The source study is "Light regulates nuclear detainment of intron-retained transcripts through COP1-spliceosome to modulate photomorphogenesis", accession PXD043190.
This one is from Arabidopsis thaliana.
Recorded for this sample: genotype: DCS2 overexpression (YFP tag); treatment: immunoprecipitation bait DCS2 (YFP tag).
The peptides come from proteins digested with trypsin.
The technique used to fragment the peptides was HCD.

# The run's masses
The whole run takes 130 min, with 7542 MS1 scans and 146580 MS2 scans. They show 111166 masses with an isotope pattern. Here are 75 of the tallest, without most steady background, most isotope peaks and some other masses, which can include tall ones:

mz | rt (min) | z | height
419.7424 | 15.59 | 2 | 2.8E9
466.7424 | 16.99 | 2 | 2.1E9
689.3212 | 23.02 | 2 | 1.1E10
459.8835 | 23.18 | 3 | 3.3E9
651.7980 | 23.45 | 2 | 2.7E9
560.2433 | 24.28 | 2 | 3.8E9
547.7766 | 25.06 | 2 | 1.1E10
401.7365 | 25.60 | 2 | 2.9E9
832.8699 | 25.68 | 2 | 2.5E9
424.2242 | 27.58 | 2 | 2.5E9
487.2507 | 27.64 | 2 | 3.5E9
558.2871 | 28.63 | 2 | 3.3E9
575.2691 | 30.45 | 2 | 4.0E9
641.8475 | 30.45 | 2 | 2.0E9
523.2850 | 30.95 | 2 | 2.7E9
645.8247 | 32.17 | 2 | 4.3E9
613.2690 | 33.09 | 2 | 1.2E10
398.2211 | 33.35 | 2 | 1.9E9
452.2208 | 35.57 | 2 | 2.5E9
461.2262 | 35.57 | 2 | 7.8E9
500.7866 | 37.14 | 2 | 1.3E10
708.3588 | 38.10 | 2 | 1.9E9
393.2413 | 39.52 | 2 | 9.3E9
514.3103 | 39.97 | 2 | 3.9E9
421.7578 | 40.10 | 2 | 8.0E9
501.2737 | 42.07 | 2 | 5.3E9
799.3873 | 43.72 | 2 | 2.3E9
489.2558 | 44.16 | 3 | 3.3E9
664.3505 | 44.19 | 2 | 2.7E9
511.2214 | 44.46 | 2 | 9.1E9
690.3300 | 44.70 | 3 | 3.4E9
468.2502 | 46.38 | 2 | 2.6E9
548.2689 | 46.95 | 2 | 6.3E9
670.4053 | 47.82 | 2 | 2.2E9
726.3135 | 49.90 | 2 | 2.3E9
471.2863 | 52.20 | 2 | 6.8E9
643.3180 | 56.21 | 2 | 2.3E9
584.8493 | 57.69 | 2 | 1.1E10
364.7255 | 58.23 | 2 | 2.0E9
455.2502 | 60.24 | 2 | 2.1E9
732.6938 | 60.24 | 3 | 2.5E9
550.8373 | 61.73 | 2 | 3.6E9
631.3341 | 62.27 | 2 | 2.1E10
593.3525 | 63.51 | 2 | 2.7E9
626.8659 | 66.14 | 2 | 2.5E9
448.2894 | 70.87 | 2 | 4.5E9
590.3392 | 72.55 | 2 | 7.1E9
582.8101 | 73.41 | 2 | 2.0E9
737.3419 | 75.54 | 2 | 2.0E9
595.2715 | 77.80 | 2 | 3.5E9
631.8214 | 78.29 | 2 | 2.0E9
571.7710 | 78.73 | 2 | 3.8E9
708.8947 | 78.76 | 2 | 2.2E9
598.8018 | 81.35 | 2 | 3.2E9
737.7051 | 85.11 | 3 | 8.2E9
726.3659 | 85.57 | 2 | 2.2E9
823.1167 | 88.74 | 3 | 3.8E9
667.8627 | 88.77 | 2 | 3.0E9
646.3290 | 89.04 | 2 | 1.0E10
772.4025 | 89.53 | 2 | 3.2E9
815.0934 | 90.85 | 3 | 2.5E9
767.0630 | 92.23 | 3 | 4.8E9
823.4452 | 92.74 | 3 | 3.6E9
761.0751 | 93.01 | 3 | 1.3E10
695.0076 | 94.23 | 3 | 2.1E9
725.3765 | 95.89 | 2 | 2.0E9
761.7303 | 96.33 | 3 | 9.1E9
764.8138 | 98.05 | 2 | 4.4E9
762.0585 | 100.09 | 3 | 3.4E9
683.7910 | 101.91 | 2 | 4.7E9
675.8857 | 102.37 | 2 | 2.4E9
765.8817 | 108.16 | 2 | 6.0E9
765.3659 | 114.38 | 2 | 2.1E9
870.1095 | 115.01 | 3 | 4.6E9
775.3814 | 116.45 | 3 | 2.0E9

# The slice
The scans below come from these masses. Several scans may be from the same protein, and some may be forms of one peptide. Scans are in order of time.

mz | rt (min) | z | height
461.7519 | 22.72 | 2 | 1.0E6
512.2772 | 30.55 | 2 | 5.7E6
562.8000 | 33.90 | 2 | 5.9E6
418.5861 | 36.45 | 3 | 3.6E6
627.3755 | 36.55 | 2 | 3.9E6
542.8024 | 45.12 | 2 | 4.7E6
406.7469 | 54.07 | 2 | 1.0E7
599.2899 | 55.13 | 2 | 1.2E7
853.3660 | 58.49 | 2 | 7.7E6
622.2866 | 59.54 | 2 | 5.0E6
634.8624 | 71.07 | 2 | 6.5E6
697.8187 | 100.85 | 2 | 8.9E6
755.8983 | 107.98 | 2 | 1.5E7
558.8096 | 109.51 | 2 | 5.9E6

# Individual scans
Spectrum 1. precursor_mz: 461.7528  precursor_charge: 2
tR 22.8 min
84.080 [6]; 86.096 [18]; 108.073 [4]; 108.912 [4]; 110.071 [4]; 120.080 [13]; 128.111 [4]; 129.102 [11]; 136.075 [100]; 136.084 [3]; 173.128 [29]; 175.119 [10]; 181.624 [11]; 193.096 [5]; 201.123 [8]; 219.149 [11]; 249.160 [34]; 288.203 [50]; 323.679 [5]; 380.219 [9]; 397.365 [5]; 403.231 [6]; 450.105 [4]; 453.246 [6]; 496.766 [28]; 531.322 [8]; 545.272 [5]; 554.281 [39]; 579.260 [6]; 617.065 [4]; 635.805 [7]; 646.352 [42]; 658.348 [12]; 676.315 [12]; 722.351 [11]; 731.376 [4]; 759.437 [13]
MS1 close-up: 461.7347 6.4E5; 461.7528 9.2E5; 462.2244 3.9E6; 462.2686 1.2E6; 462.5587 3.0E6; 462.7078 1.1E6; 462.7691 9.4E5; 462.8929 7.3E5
What each peak is: 136.08 is Y immonium; 288.20 is y2; 646.35 is y5; 249.16 is a2; 86.10 is L/I immonium; 759.44 is y6; 175.12 is y1; 380.22 is y6^2+; 531.32 is y4; 403.23 is y3; 84.08 is K-NH3 immonium; 453.25 is precursor-NH3^2+; 323.68 is y5^2+
What it could be:
* YLDKDLR (50%)
* YLDKDIR (50%)

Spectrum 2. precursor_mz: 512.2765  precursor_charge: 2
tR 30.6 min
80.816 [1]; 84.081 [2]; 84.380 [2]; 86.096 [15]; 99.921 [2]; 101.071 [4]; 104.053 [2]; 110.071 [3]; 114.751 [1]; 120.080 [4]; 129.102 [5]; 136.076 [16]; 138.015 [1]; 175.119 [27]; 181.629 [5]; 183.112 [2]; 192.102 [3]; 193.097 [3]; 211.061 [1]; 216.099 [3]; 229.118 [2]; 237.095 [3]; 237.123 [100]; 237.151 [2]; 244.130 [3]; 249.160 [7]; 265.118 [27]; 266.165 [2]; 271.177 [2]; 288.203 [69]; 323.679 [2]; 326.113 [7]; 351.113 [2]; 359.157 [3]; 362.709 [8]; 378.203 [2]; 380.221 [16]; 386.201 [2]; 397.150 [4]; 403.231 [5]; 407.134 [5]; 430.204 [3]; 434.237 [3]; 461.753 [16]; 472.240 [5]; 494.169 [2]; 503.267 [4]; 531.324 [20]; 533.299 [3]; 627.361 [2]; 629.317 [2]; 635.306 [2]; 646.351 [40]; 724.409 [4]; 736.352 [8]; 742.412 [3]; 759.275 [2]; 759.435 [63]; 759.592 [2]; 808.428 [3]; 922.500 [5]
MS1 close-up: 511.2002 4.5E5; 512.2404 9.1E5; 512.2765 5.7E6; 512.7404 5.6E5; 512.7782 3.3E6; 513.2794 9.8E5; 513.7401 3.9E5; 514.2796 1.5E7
What each peak is: 237.12 is a2; 288.20 is y2; 759.44 is y6; 646.35 is y5; 265.12 is b2; 175.12 is y1; 531.32 is y4; 380.22 is y6^2+; 136.08 is Y immonium; 461.75 is y7^2+; 86.10 is L/I immonium; 736.35 is b6; 472.24 is int. LDKD; 403.23 is y3; 922.50 is y7; 503.27 is precursor-H2O^2+; 742.41 is y6-NH3; 359.16 is int. DKD; 244.13 is int. DK; 266.17 is y4^2+; 84.08 is K-NH3 immonium; 378.20 is b3; 271.18 is y2-NH3; 323.68 is y5^2+; 386.20 is y3-NH3; 229.12 is int. LD
What it could be:
* TYLDKDLR (50%)
* TYLDKDIR (50%)

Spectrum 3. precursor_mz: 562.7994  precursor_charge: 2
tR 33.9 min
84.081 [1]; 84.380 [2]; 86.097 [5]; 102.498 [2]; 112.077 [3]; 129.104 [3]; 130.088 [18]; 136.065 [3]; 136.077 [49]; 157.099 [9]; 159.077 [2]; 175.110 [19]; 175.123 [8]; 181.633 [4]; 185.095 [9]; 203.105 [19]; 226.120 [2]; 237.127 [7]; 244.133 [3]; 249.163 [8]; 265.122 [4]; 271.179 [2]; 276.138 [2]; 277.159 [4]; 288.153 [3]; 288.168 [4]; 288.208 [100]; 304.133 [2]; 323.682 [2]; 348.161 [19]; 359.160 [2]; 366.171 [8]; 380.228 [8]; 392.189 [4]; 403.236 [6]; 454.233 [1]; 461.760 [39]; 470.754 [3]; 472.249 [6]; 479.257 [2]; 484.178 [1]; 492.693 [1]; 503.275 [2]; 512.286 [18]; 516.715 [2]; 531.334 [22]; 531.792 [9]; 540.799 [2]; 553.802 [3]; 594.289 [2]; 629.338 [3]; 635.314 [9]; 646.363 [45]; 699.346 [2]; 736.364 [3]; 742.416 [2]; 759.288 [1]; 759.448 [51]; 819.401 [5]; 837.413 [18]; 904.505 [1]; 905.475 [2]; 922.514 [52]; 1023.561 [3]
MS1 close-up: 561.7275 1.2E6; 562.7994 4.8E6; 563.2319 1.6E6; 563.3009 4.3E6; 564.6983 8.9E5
What each peak is: 288.21 is y2; 922.51 is y7; 759.45 is y6; 136.08 is Y immonium; 646.36 is y5; 461.76 is y7^2+; 531.33 is y4; 175.11 is a2; 203.11 is b2; 348.16 is b3-H2O; 837.41 is b7; 512.29 is y8^2+; 185.10 is b2-H2O; 366.17 is b3; 249.16 is int. YL-CO; 380.23 is y6^2+; 175.12 is y1; 237.13 is int. TY-CO; 403.24 is y3; 472.25 is int. LDKD; 86.10 is L/I immonium; 819.40 is b7-H2O; 392.19 is int. YLD; 265.12 is int. TY; 277.16 is int. YL; 553.80 is precursor-H2O^2+; 1023.56 is y8; 629.34 is y5-NH3; 244.13 is int. DK; 271.18 is y2-NH3; 503.28 is y8-H2O^2+; 594.29 is b5; 359.16 is int. DKD; 742.42 is y6-NH3; 479.26 is b4; 323.68 is y5^2+; 84.08 is K-NH3 immonium; 904.51 is y7-H2O
What it could be:
* TTYLDKDLR (50%)
* TTYLDKDIR (50%)

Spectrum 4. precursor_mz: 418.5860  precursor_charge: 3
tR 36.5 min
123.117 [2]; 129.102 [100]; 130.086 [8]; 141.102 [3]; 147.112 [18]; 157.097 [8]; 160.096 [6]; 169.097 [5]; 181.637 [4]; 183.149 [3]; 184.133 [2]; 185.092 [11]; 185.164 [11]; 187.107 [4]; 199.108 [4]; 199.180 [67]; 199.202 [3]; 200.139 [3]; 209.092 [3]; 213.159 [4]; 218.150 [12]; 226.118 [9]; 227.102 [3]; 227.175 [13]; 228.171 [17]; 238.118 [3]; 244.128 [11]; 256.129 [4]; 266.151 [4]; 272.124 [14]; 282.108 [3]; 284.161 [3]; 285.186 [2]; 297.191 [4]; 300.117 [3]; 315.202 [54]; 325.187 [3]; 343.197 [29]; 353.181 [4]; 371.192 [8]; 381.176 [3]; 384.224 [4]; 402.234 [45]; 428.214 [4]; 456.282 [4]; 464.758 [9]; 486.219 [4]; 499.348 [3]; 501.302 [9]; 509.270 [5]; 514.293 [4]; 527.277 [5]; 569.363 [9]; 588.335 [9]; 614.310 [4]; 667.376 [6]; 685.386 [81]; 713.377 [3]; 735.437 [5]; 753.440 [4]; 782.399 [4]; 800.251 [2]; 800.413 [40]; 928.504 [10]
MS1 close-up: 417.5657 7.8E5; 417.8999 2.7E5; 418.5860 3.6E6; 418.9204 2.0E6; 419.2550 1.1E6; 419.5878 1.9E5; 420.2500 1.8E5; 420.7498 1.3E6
What each peak is: 129.10 is y1-H2O; 685.39 is y7; 199.18 is a2; 315.20 is y3; 402.23 is y4; 800.41 is y8; 343.20 is y7^2+; 147.11 is y1; 228.17 is int. VK; 227.18 is b2; 218.15 is y2; 185.16 is int. IV-CO; 185.09 is int. PS; 244.13 is int. KD; 928.50 is y9; 464.76 is y9^2+; 501.30 is y5; 569.36 is b5; 588.34 is y6; 130.09 is y1-NH3; 371.19 is int. PSVS; 157.10 is int. PS-CO; 667.38 is y7-H2O; 169.10 is int. PA; 735.44 is b7-H2O; 782.40 is y8-H2O; 384.22 is y4-H2O; 297.19 is y3-H2O; 213.16 is int. IV; 266.15 is int. PSV-H2O; 187.11 is int. SV; 428.21 is int. KDPS; 256.13 is int. SPA; 456.28 is int. IVKD; 514.29 is y10^2+; 282.11 is int. DPS-H2O; 141.10 is int. PA-CO; 284.16 is int. PSV; 300.12 is int. DPS; 238.12 is int. SPA-H2O; 200.14 is y2-H2O; 285.19 is b5^2+
What it could be:
* LIVKDPSVSPAK (99%)

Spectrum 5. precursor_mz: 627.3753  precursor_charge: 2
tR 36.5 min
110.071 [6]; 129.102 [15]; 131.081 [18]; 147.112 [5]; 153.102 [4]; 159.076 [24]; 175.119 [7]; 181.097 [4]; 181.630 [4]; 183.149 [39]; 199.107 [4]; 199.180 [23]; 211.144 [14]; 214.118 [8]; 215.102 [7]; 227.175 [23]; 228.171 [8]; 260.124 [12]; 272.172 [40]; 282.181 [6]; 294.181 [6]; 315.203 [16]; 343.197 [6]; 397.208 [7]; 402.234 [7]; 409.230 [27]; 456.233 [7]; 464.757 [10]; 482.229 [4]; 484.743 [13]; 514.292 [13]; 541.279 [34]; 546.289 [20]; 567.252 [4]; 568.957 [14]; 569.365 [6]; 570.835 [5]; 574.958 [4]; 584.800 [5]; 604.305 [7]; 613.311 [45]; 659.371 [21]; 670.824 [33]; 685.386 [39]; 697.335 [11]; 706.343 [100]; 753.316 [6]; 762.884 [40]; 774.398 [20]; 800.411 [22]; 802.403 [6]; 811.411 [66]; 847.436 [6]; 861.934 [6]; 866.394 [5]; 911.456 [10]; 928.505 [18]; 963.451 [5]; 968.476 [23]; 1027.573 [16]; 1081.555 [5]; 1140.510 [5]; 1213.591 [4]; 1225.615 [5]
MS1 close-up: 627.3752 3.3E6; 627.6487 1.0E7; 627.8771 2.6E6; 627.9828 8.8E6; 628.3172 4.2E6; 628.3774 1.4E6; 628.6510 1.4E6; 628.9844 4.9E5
The same neutral mass as scan 4, in a different charge state and at about the same time. Shared peaks include that scan's y3, y4, y7, y7^2+, y8, y9, y9^2+ and y10^2+.
What each peak is: 685.39 is y7; 199.18 is a2; 227.18 is b2; 800.41 is y8; 928.51 is y9; 1027.57 is y10; 315.20 is y3; 129.10 is y1-H2O; 514.29 is y10^2+; 464.76 is y9^2+; 402.23 is y4; 569.37 is b5; 343.20 is y7^2+; 570.84 is y11^2+; 147.11 is y1
What it could be:
* LIVKDPSVSPAK (99%)

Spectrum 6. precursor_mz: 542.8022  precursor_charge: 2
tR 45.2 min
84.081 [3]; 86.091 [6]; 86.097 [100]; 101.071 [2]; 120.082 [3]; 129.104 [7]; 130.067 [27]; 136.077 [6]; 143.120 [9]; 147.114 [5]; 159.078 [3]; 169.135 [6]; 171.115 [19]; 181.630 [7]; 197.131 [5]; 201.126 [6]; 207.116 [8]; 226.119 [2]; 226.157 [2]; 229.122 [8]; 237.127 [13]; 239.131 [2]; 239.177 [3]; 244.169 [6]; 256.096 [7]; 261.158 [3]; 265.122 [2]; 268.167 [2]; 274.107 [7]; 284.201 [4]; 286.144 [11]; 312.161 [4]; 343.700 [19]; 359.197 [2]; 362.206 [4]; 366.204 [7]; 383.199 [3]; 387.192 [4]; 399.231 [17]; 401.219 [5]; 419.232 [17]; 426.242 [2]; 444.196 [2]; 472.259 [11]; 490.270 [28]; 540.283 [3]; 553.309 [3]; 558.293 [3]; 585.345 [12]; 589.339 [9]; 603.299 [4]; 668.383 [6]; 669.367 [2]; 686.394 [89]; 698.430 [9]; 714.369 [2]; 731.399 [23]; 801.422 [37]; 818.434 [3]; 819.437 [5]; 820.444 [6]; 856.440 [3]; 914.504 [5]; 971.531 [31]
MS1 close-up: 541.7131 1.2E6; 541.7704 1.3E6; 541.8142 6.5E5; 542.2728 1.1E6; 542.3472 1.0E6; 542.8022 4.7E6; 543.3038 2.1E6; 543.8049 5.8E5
What each peak is: 86.10 is L/I immonium; 686.39 is y7; 801.42 is y8; 971.53 is y10; 490.27 is y5; 343.70 is y7^2+; 171.12 is b2; 419.23 is y4; 399.23 is b4; 237.13 is y5-NH3^2+; 472.26 is y5-H2O; 286.14 is int. GID; 589.34 is y6; 143.12 is a2; 229.12 is int. ID; 129.10 is y1-H2O; 169.14 is int. PV-CO; 201.13 is int. ID-CO; 668.38 is y7-H2O; 914.50 is y9; 197.13 is int. PV; 401.22 is y4-H2O; 147.11 is y1; 284.20 is b3; 312.16 is int. DPV; 362.21 is y3; 261.16 is y2; 383.20 is int. GIDP; 84.08 is K-NH3 immonium; 159.08 is int. GT; 540.28 is int. PVAGTN; 426.24 is int. PVAGT; 669.37 is y7-NH3; 268.17 is int. PVA
What it could be:
* IGIDPVAGTNK (99%)

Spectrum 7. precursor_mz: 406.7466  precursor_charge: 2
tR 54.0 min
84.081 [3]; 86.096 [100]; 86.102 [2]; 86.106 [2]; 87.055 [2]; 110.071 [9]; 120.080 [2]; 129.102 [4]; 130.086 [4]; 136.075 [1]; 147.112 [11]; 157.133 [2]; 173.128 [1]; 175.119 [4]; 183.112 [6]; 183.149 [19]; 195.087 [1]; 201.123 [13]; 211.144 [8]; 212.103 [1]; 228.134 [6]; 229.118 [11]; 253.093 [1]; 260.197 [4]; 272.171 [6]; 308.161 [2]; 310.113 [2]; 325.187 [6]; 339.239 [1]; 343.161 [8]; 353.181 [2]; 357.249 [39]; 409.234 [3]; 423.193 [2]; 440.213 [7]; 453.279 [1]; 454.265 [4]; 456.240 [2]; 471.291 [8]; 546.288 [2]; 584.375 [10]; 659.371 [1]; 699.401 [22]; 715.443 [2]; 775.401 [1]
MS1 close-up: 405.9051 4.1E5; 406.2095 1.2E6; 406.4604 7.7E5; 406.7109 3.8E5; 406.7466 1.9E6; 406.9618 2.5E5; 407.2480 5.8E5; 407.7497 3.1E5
What each peak is: 86.10 is L/I immonium; 357.25 is y3; 699.40 is y6; 183.15 is int. PI-CO; 201.12 is a2; 147.11 is y1; 229.12 is b2; 584.38 is y5; 211.14 is int. PI; 471.29 is y4; 343.16 is int. DLN; 440.21 is int. DLNP; 228.13 is int. LN; 325.19 is int. LNP; 129.10 is y1-H2O; 454.27 is y4-NH3; 130.09 is y1-NH3; 260.20 is y2; 84.08 is K-NH3 immonium; 87.06 is N immonium; 456.24 is b4; 339.24 is y3-H2O; 212.10 is int. NP; 453.28 is y4-H2O
What it could be:
* IDLNPIK (98%)

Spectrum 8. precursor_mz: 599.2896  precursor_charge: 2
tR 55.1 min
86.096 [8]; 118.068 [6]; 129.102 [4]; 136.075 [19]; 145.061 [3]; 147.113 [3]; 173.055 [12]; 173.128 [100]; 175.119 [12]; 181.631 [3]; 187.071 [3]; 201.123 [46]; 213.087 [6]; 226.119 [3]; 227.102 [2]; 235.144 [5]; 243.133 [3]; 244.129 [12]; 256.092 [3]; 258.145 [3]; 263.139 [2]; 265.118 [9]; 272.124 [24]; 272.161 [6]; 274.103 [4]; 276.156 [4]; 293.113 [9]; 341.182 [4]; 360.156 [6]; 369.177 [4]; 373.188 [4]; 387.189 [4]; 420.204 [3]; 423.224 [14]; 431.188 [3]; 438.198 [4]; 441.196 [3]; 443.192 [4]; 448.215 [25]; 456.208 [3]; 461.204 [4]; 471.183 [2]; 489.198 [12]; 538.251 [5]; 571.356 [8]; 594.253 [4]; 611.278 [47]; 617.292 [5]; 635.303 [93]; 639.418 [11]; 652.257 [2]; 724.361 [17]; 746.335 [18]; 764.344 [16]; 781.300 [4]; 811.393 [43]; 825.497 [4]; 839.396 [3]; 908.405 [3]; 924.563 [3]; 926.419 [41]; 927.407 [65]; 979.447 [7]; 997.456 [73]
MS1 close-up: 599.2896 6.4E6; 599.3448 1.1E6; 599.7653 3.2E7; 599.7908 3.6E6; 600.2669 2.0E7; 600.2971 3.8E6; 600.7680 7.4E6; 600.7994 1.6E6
What each peak is: 173.13 is a2; 997.46 is y9; 611.28 is y5; 201.12 is b2; 811.39 is y7; 926.42 is y8; 448.22 is y4; 136.08 is Y immonium; 724.36 is y6; 175.12 is y1; 86.10 is L/I immonium; 979.45 is y9-H2O; 272.16 is b3; 369.18 is b4-H2O; 387.19 is b4; 274.10 is int. ADS; 594.25 is y5-NH3; 908.41 is y8-H2O; 256.09 is int. ADS-H2O; 187.07 is int. AD; 456.21 is b5-H2O; 431.19 is y4-NH3
What it could be:
* SLADSLYGTDR (99%)
Likely also present: DGVYEPDFEK, 2+, precursor 599.77. Ions: 147.11 is y1; 173.06 is b2; 272.12 is b3; 276.16 is y2; 423.22 is y3; 538.25 is y4; 635.30 is y5; 764.34 is y6; 927.41 is y7

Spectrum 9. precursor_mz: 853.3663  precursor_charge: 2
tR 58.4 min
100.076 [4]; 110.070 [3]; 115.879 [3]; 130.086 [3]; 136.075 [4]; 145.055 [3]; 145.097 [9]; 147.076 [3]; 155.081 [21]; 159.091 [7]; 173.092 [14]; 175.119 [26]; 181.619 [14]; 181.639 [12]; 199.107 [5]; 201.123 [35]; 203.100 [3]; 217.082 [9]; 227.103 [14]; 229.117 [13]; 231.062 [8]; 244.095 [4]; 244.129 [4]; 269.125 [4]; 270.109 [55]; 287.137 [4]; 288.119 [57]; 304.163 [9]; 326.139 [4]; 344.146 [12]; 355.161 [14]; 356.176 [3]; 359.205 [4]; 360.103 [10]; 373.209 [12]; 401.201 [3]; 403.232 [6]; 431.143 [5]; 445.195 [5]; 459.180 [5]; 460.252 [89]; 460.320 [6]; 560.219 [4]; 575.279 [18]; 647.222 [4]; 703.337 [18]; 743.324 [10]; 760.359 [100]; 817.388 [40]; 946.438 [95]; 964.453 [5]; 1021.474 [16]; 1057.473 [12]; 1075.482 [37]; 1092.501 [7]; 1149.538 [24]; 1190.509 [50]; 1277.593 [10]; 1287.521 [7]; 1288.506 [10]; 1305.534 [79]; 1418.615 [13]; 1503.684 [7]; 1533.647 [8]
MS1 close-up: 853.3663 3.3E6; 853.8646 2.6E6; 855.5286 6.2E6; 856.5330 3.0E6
What each peak is: 760.36 is y7; 946.44 is y8; 460.25 is y4; 1305.53 is y11; 288.12 is b3; 270.11 is b3-H2O; 1190.51 is y10; 1075.48 is y9; 201.12 is int. DI-CO; 175.12 is y1; 155.08 is b2-H2O; 575.28 is y5; 703.34 is y6; 173.09 is b2; 1418.62 is y12; 229.12 is int. DI; 1057.47 is y9-H2O; 344.15 is int. DID; 373.21 is a4; 1288.51 is y11-NH3; 360.10 is int. DDE; 145.10 is a2; 217.08 is int. TD; 304.16 is y2; 231.06 is int. DD; 1533.65 is y13; 159.09 is W immonium; 1287.52 is y11-H2O; 403.23 is y3; 445.20 is int. TDID; 244.10 is int. QD; 287.14 is y2-NH3; 401.20 is b4
What it could be:
* ATDIDDEWGQDGVER (99%)

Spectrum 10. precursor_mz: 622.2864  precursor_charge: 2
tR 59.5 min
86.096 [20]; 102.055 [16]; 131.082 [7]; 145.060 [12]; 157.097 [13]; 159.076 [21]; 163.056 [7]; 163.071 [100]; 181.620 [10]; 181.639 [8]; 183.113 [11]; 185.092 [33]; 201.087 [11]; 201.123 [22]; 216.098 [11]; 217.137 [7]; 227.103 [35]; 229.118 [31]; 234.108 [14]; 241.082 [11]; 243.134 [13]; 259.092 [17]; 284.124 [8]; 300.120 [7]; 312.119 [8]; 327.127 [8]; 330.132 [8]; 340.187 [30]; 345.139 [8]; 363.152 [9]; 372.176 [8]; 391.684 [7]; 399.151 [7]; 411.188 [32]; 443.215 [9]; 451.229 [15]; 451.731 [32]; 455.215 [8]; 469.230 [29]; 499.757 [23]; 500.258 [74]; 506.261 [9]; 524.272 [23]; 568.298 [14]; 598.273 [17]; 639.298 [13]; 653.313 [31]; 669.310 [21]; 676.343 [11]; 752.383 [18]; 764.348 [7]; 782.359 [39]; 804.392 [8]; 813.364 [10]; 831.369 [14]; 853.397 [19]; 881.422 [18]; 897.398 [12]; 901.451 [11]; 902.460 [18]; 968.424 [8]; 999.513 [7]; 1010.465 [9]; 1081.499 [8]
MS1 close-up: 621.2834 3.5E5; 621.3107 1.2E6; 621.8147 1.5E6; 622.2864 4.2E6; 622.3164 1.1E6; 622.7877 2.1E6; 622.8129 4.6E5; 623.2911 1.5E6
What each peak is: 163.07 is y2; 411.19 is int. PSPE; 653.31 is int. PSPELE; 229.12 is b2; 340.19 is int. PEL; 469.23 is int. PELE; 524.27 is int. PSPEL; 201.12 is a2; 669.31 is int. PELEEA; 86.10 is L/I immonium; 752.38 is b7; 881.42 is b8; 598.27 is int. PELEE; 102.06 is E immonium; 831.37 is y8; 234.11 is y3; 639.30 is b6; 145.06 is y2-H2O; 216.10 is y3-H2O; 813.36 is y8-H2O; 363.15 is y4; 1010.47 is b9; 443.22 is int. LEEA; 1081.50 is b10; 312.12 is int. EEA-H2O; 330.13 is int. EEA; 372.18 is int. ELE; 345.14 is y4-H2O; 300.12 is int. DPS
What it could be:
* LDPSPELEEASG (99%)

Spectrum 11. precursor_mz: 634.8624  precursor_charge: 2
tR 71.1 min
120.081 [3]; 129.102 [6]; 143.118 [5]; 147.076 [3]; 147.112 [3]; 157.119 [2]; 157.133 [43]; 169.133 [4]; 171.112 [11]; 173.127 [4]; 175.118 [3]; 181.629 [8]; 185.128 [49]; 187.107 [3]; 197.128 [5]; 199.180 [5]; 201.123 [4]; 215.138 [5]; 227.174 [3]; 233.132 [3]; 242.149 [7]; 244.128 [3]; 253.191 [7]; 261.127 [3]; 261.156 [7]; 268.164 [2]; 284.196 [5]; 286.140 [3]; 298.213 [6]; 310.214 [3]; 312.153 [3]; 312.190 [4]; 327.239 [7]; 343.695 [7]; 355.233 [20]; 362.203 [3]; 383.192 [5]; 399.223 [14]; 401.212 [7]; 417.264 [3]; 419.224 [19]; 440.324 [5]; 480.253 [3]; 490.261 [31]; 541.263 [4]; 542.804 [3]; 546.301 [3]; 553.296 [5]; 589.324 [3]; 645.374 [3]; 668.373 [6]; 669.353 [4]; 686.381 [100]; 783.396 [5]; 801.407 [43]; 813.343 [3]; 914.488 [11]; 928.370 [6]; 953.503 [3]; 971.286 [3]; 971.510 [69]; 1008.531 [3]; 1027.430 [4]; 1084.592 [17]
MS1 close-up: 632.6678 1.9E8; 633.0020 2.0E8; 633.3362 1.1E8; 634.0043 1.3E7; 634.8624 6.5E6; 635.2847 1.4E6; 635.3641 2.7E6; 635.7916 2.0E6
Against scan 6, this peptide measures about 184.12 Da heavier. The peaks in common include scan 6's y3, y4, y5, y7, y7^2+, y8, y9 and y10. Shifted by that mass: that scan's b2 to 355.23 (b4 here).
What each peak is: 686.38 is y7; 971.51 is y10; 185.13 is b2; 801.41 is y8; 157.13 is a2; 490.26 is y5; 355.23 is b4; 419.22 is y4; 1084.59 is y11; 399.22 is int. IGID; 914.49 is y9; 171.11 is int. IG; 327.24 is a4; 343.70 is y7^2+; 261.16 is y2; 401.21 is y8^2+; 668.37 is y7-H2O; 298.21 is b3; 129.10 is y1-H2O; 143.12 is int. IG-CO; 383.19 is int. GIDP; 284.20 is int. LIG; 197.13 is int. PV; 199.18 is int. LI-CO; 783.40 is y8-H2O; 169.13 is int. PV-CO; 669.35 is y7-NH3; 312.15 is int. DPV; 589.32 is y6; 286.14 is int. GID; 362.20 is y3; 953.50 is y10-H2O; 244.13 is y2-NH3; 147.11 is y1; 227.17 is int. LI; 542.80 is y11^2+; 268.16 is int. PVA
What it could be:
* ALIGIDPVAGTNK (99%)

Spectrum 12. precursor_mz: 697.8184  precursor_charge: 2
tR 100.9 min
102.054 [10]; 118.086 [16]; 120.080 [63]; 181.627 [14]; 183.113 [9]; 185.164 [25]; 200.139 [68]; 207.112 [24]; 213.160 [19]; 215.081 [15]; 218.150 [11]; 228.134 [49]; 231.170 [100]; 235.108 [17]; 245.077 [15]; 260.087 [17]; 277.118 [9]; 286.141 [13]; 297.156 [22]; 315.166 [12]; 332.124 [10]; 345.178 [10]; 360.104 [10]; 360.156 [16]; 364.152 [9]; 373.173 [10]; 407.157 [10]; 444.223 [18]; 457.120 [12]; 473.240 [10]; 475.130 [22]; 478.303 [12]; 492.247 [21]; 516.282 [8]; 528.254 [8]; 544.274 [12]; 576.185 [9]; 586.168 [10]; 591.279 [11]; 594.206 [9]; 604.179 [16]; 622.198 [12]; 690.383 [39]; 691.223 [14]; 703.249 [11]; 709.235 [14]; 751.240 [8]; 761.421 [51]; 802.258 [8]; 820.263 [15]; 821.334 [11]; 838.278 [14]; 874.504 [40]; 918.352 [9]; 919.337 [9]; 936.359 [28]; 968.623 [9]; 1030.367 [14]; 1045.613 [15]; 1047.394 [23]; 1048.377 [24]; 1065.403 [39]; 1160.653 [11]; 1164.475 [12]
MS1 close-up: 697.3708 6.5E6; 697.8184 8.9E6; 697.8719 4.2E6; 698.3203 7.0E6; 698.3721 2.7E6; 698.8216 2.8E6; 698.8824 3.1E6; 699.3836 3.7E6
What each peak is: 231.17 is y2; 200.14 is a2; 120.08 is F immonium; 228.13 is b2; 1065.40 is b9; 936.36 is b8; 207.11 is int. SF-CO; 1048.38 is b9-NH3; 1047.39 is b9-H2O; 475.13 is int. EDDD; 297.16 is b3-H2O; 213.16 is y2-H2O; 444.22 is b4-H2O; 235.11 is int. SF; 118.09 is y1; 245.08 is int. ED; 1164.48 is b10; 315.17 is b3; 591.28 is b5; 821.33 is b7; 102.05 is E immonium; 360.10 is int. EDD; 918.35 is b8-H2O; 919.34 is b8-NH3; 364.15 is int. SFE; 277.12 is int. FE
What it could be:
* NLSFEDDDEVLV (99%)

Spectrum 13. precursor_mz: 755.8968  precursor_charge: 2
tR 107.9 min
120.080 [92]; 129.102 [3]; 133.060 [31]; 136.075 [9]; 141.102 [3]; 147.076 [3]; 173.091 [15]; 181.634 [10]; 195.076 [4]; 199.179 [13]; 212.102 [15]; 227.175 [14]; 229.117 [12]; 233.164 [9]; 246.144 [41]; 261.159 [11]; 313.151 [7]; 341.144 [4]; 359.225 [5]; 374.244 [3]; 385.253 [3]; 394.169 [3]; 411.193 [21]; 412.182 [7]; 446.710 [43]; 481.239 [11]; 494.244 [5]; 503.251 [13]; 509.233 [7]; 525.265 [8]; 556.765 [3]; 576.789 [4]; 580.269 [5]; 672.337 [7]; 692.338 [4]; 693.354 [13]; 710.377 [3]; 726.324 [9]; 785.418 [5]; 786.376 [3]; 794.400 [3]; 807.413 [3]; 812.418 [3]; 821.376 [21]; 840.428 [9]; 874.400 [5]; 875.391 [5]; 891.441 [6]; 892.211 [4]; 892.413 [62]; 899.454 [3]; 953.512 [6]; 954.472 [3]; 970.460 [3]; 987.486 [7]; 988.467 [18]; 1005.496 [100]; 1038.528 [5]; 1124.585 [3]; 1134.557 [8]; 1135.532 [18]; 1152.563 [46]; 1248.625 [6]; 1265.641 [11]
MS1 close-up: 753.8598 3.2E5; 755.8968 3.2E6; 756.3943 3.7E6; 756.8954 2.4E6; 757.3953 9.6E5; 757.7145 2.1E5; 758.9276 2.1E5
What each peak is: 1005.50 is b10; 120.08 is F immonium; 892.41 is b9; 1152.56 is b11; 246.14 is y2; 133.06 is y1; 821.38 is b8; 1135.53 is b11-NH3; 988.47 is b10-NH3; 212.10 is b2; 227.18 is int. LL; 199.18 is int. LL-CO; 229.12 is y2-NH3; 261.16 is int. LF; 481.24 is b5; 1265.64 is b12; 233.16 is int. LF-CO; 1134.56 is b11-H2O; 525.27 is int. PNEAL; 987.49 is b10-H2O; 412.18 is int. APNE; 672.34 is int. PNEALF; 509.23 is int. PAPNE; 313.15 is b3; 1248.63 is b12-NH3; 875.39 is b9-NH3; 874.40 is b9-H2O; 359.23 is y3; 580.27 is int. PAPNEA; 341.14 is int. PNE; 195.08 is b2-NH3; 692.34 is b7; 374.24 is int. LFL
What it could be:
* NPTPAPNEALFLLN (99%)

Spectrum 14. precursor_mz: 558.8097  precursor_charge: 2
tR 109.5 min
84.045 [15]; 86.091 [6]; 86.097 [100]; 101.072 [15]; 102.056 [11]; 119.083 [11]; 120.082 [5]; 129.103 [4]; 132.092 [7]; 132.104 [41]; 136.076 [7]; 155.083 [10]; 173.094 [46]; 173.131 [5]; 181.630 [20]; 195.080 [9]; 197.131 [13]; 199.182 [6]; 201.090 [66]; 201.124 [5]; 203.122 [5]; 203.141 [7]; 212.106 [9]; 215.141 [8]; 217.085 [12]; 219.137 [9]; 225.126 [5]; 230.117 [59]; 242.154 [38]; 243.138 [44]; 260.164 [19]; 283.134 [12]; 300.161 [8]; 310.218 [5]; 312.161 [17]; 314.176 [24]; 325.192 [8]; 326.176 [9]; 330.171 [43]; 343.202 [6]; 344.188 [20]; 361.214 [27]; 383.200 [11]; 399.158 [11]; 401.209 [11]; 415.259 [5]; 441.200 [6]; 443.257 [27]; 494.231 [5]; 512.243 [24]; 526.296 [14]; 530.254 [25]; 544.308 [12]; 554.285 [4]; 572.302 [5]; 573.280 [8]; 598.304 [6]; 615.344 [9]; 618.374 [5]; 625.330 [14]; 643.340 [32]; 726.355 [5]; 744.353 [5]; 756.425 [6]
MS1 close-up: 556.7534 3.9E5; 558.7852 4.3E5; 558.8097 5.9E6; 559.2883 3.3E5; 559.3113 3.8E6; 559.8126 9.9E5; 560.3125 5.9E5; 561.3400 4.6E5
What each peak is: 86.10 is L/I immonium; 201.09 is b2; 230.12 is int. TQ; 173.09 is a2; 243.14 is y2-NH3; 330.17 is int. EIS; 132.10 is y1; 242.15 is y2-H2O; 643.34 is b6; 361.21 is y3; 443.26 is int. ISEL; 530.25 is b5; 314.18 is b3; 512.24 is b5-H2O; 344.19 is y3-NH3; 260.16 is y2; 312.16 is int. EIS-H2O; 84.05 is E-H2O immonium; 101.07 is Q immonium; 625.33 is b6-H2O; 197.13 is int. IT-H2O; 217.09 is int. SE; 383.20 is b4-H2O; 102.06 is E immonium; 401.21 is b4; 212.11 is int. TQ-H2O; 615.34 is a6; 215.14 is int. IT; 756.43 is b7; 343.20 is y3-H2O; 201.12 is int. IS; 173.13 is int. IS-CO
What it could be:
* AEISELITQL (99%)

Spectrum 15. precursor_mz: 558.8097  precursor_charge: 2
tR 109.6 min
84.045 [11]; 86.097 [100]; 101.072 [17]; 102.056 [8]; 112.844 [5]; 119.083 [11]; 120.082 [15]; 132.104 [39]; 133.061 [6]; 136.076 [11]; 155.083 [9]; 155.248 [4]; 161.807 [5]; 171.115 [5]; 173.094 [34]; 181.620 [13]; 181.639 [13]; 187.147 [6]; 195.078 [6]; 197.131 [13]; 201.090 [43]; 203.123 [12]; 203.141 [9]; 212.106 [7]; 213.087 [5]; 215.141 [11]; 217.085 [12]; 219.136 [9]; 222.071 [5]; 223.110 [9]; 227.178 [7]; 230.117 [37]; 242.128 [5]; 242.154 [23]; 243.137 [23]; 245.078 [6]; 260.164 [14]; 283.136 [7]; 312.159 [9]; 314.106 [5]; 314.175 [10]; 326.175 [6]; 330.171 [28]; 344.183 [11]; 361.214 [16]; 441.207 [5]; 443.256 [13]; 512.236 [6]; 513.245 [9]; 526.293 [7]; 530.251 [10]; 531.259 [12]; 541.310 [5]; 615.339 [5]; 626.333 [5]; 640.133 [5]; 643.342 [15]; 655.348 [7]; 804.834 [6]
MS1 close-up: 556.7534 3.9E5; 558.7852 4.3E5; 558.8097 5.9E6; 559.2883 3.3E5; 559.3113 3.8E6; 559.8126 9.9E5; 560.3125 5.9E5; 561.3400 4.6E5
The same precursor as scan 14 and at about the same time. Shared peaks include scan 14's b2, b3, b5, b6, y1, y2 and y3.
What each peak is: 86.10 is L/I immonium; 201.09 is b2; 132.10 is y1; 230.12 is int. TQ; 173.09 is a2; 330.17 is int. EIS; 242.15 is y2-H2O; 243.14 is y2-NH3; 101.07 is Q immonium; 361.21 is y3; 643.34 is b6; 260.16 is y2; 443.26 is int. ISEL; 197.13 is int. IT-H2O; 217.09 is int. SE; 344.18 is y3-NH3; 215.14 is int. IT; 84.05 is E-H2O immonium; 530.25 is b5; 314.18 is b3; 312.16 is int. EIS-H2O; 102.06 is E immonium; 212.11 is int. TQ-H2O; 227.18 is int. LI; 187.15 is int. IT-CO; 512.24 is b5-H2O; 615.34 is a6
What it could be:
* AEISELITQL (99%)

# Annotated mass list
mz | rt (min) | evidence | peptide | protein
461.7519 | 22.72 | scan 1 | YLDKDLR (I or L uncertain) | PAP1 (or a close relative)
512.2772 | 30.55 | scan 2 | TYLDKDLR (I or L uncertain) | PAP1 (or a close relative)
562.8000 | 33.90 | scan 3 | TTYLDKDLR (I or L uncertain) | PAP1 (or a close relative)
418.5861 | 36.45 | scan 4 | LIVKDPSVSPAK | CLH1
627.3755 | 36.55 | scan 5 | LIVKDPSVSPAK | CLH1
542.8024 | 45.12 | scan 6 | IGIDPVAGTNK | CLH1
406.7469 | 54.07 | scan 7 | IDLNPIK | PAP1 (or a close relative)
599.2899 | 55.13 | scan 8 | SLADSLYGTDR | PAP1
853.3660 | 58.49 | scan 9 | ATDIDDEWGQDGVER | PAP1
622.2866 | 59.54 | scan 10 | LDPSPELEEASG | CLH1
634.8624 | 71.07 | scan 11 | ALIGIDPVAGTNK | CLH1
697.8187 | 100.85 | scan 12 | NLSFEDDDEVLV | hypothetical protein (A0A384L8F9)
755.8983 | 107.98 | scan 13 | NPTPAPNEALFLLN | PAP1
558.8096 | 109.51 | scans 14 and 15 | AEISELITQL | PAP1

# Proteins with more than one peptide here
- Scans 1, 2, 3, 7, 8, 9, 13, 14 and 15: 8 peptides of Probable plastid-lipid-associated protein 1, chloroplastic (PAP1, O81439). These scans cover residues 56-70, 97-107, 117-126, 130-143, 244-250 and 288-296 of its 318 residues. 4 of the peptides could also come from a close relative.
- Scans 4, 5, 6, 10 and 11: 4 peptides of Chlorophyllase-1 (CLH1, O22527). These scans cover residues 163-175 and 298-321 of its 324 residues.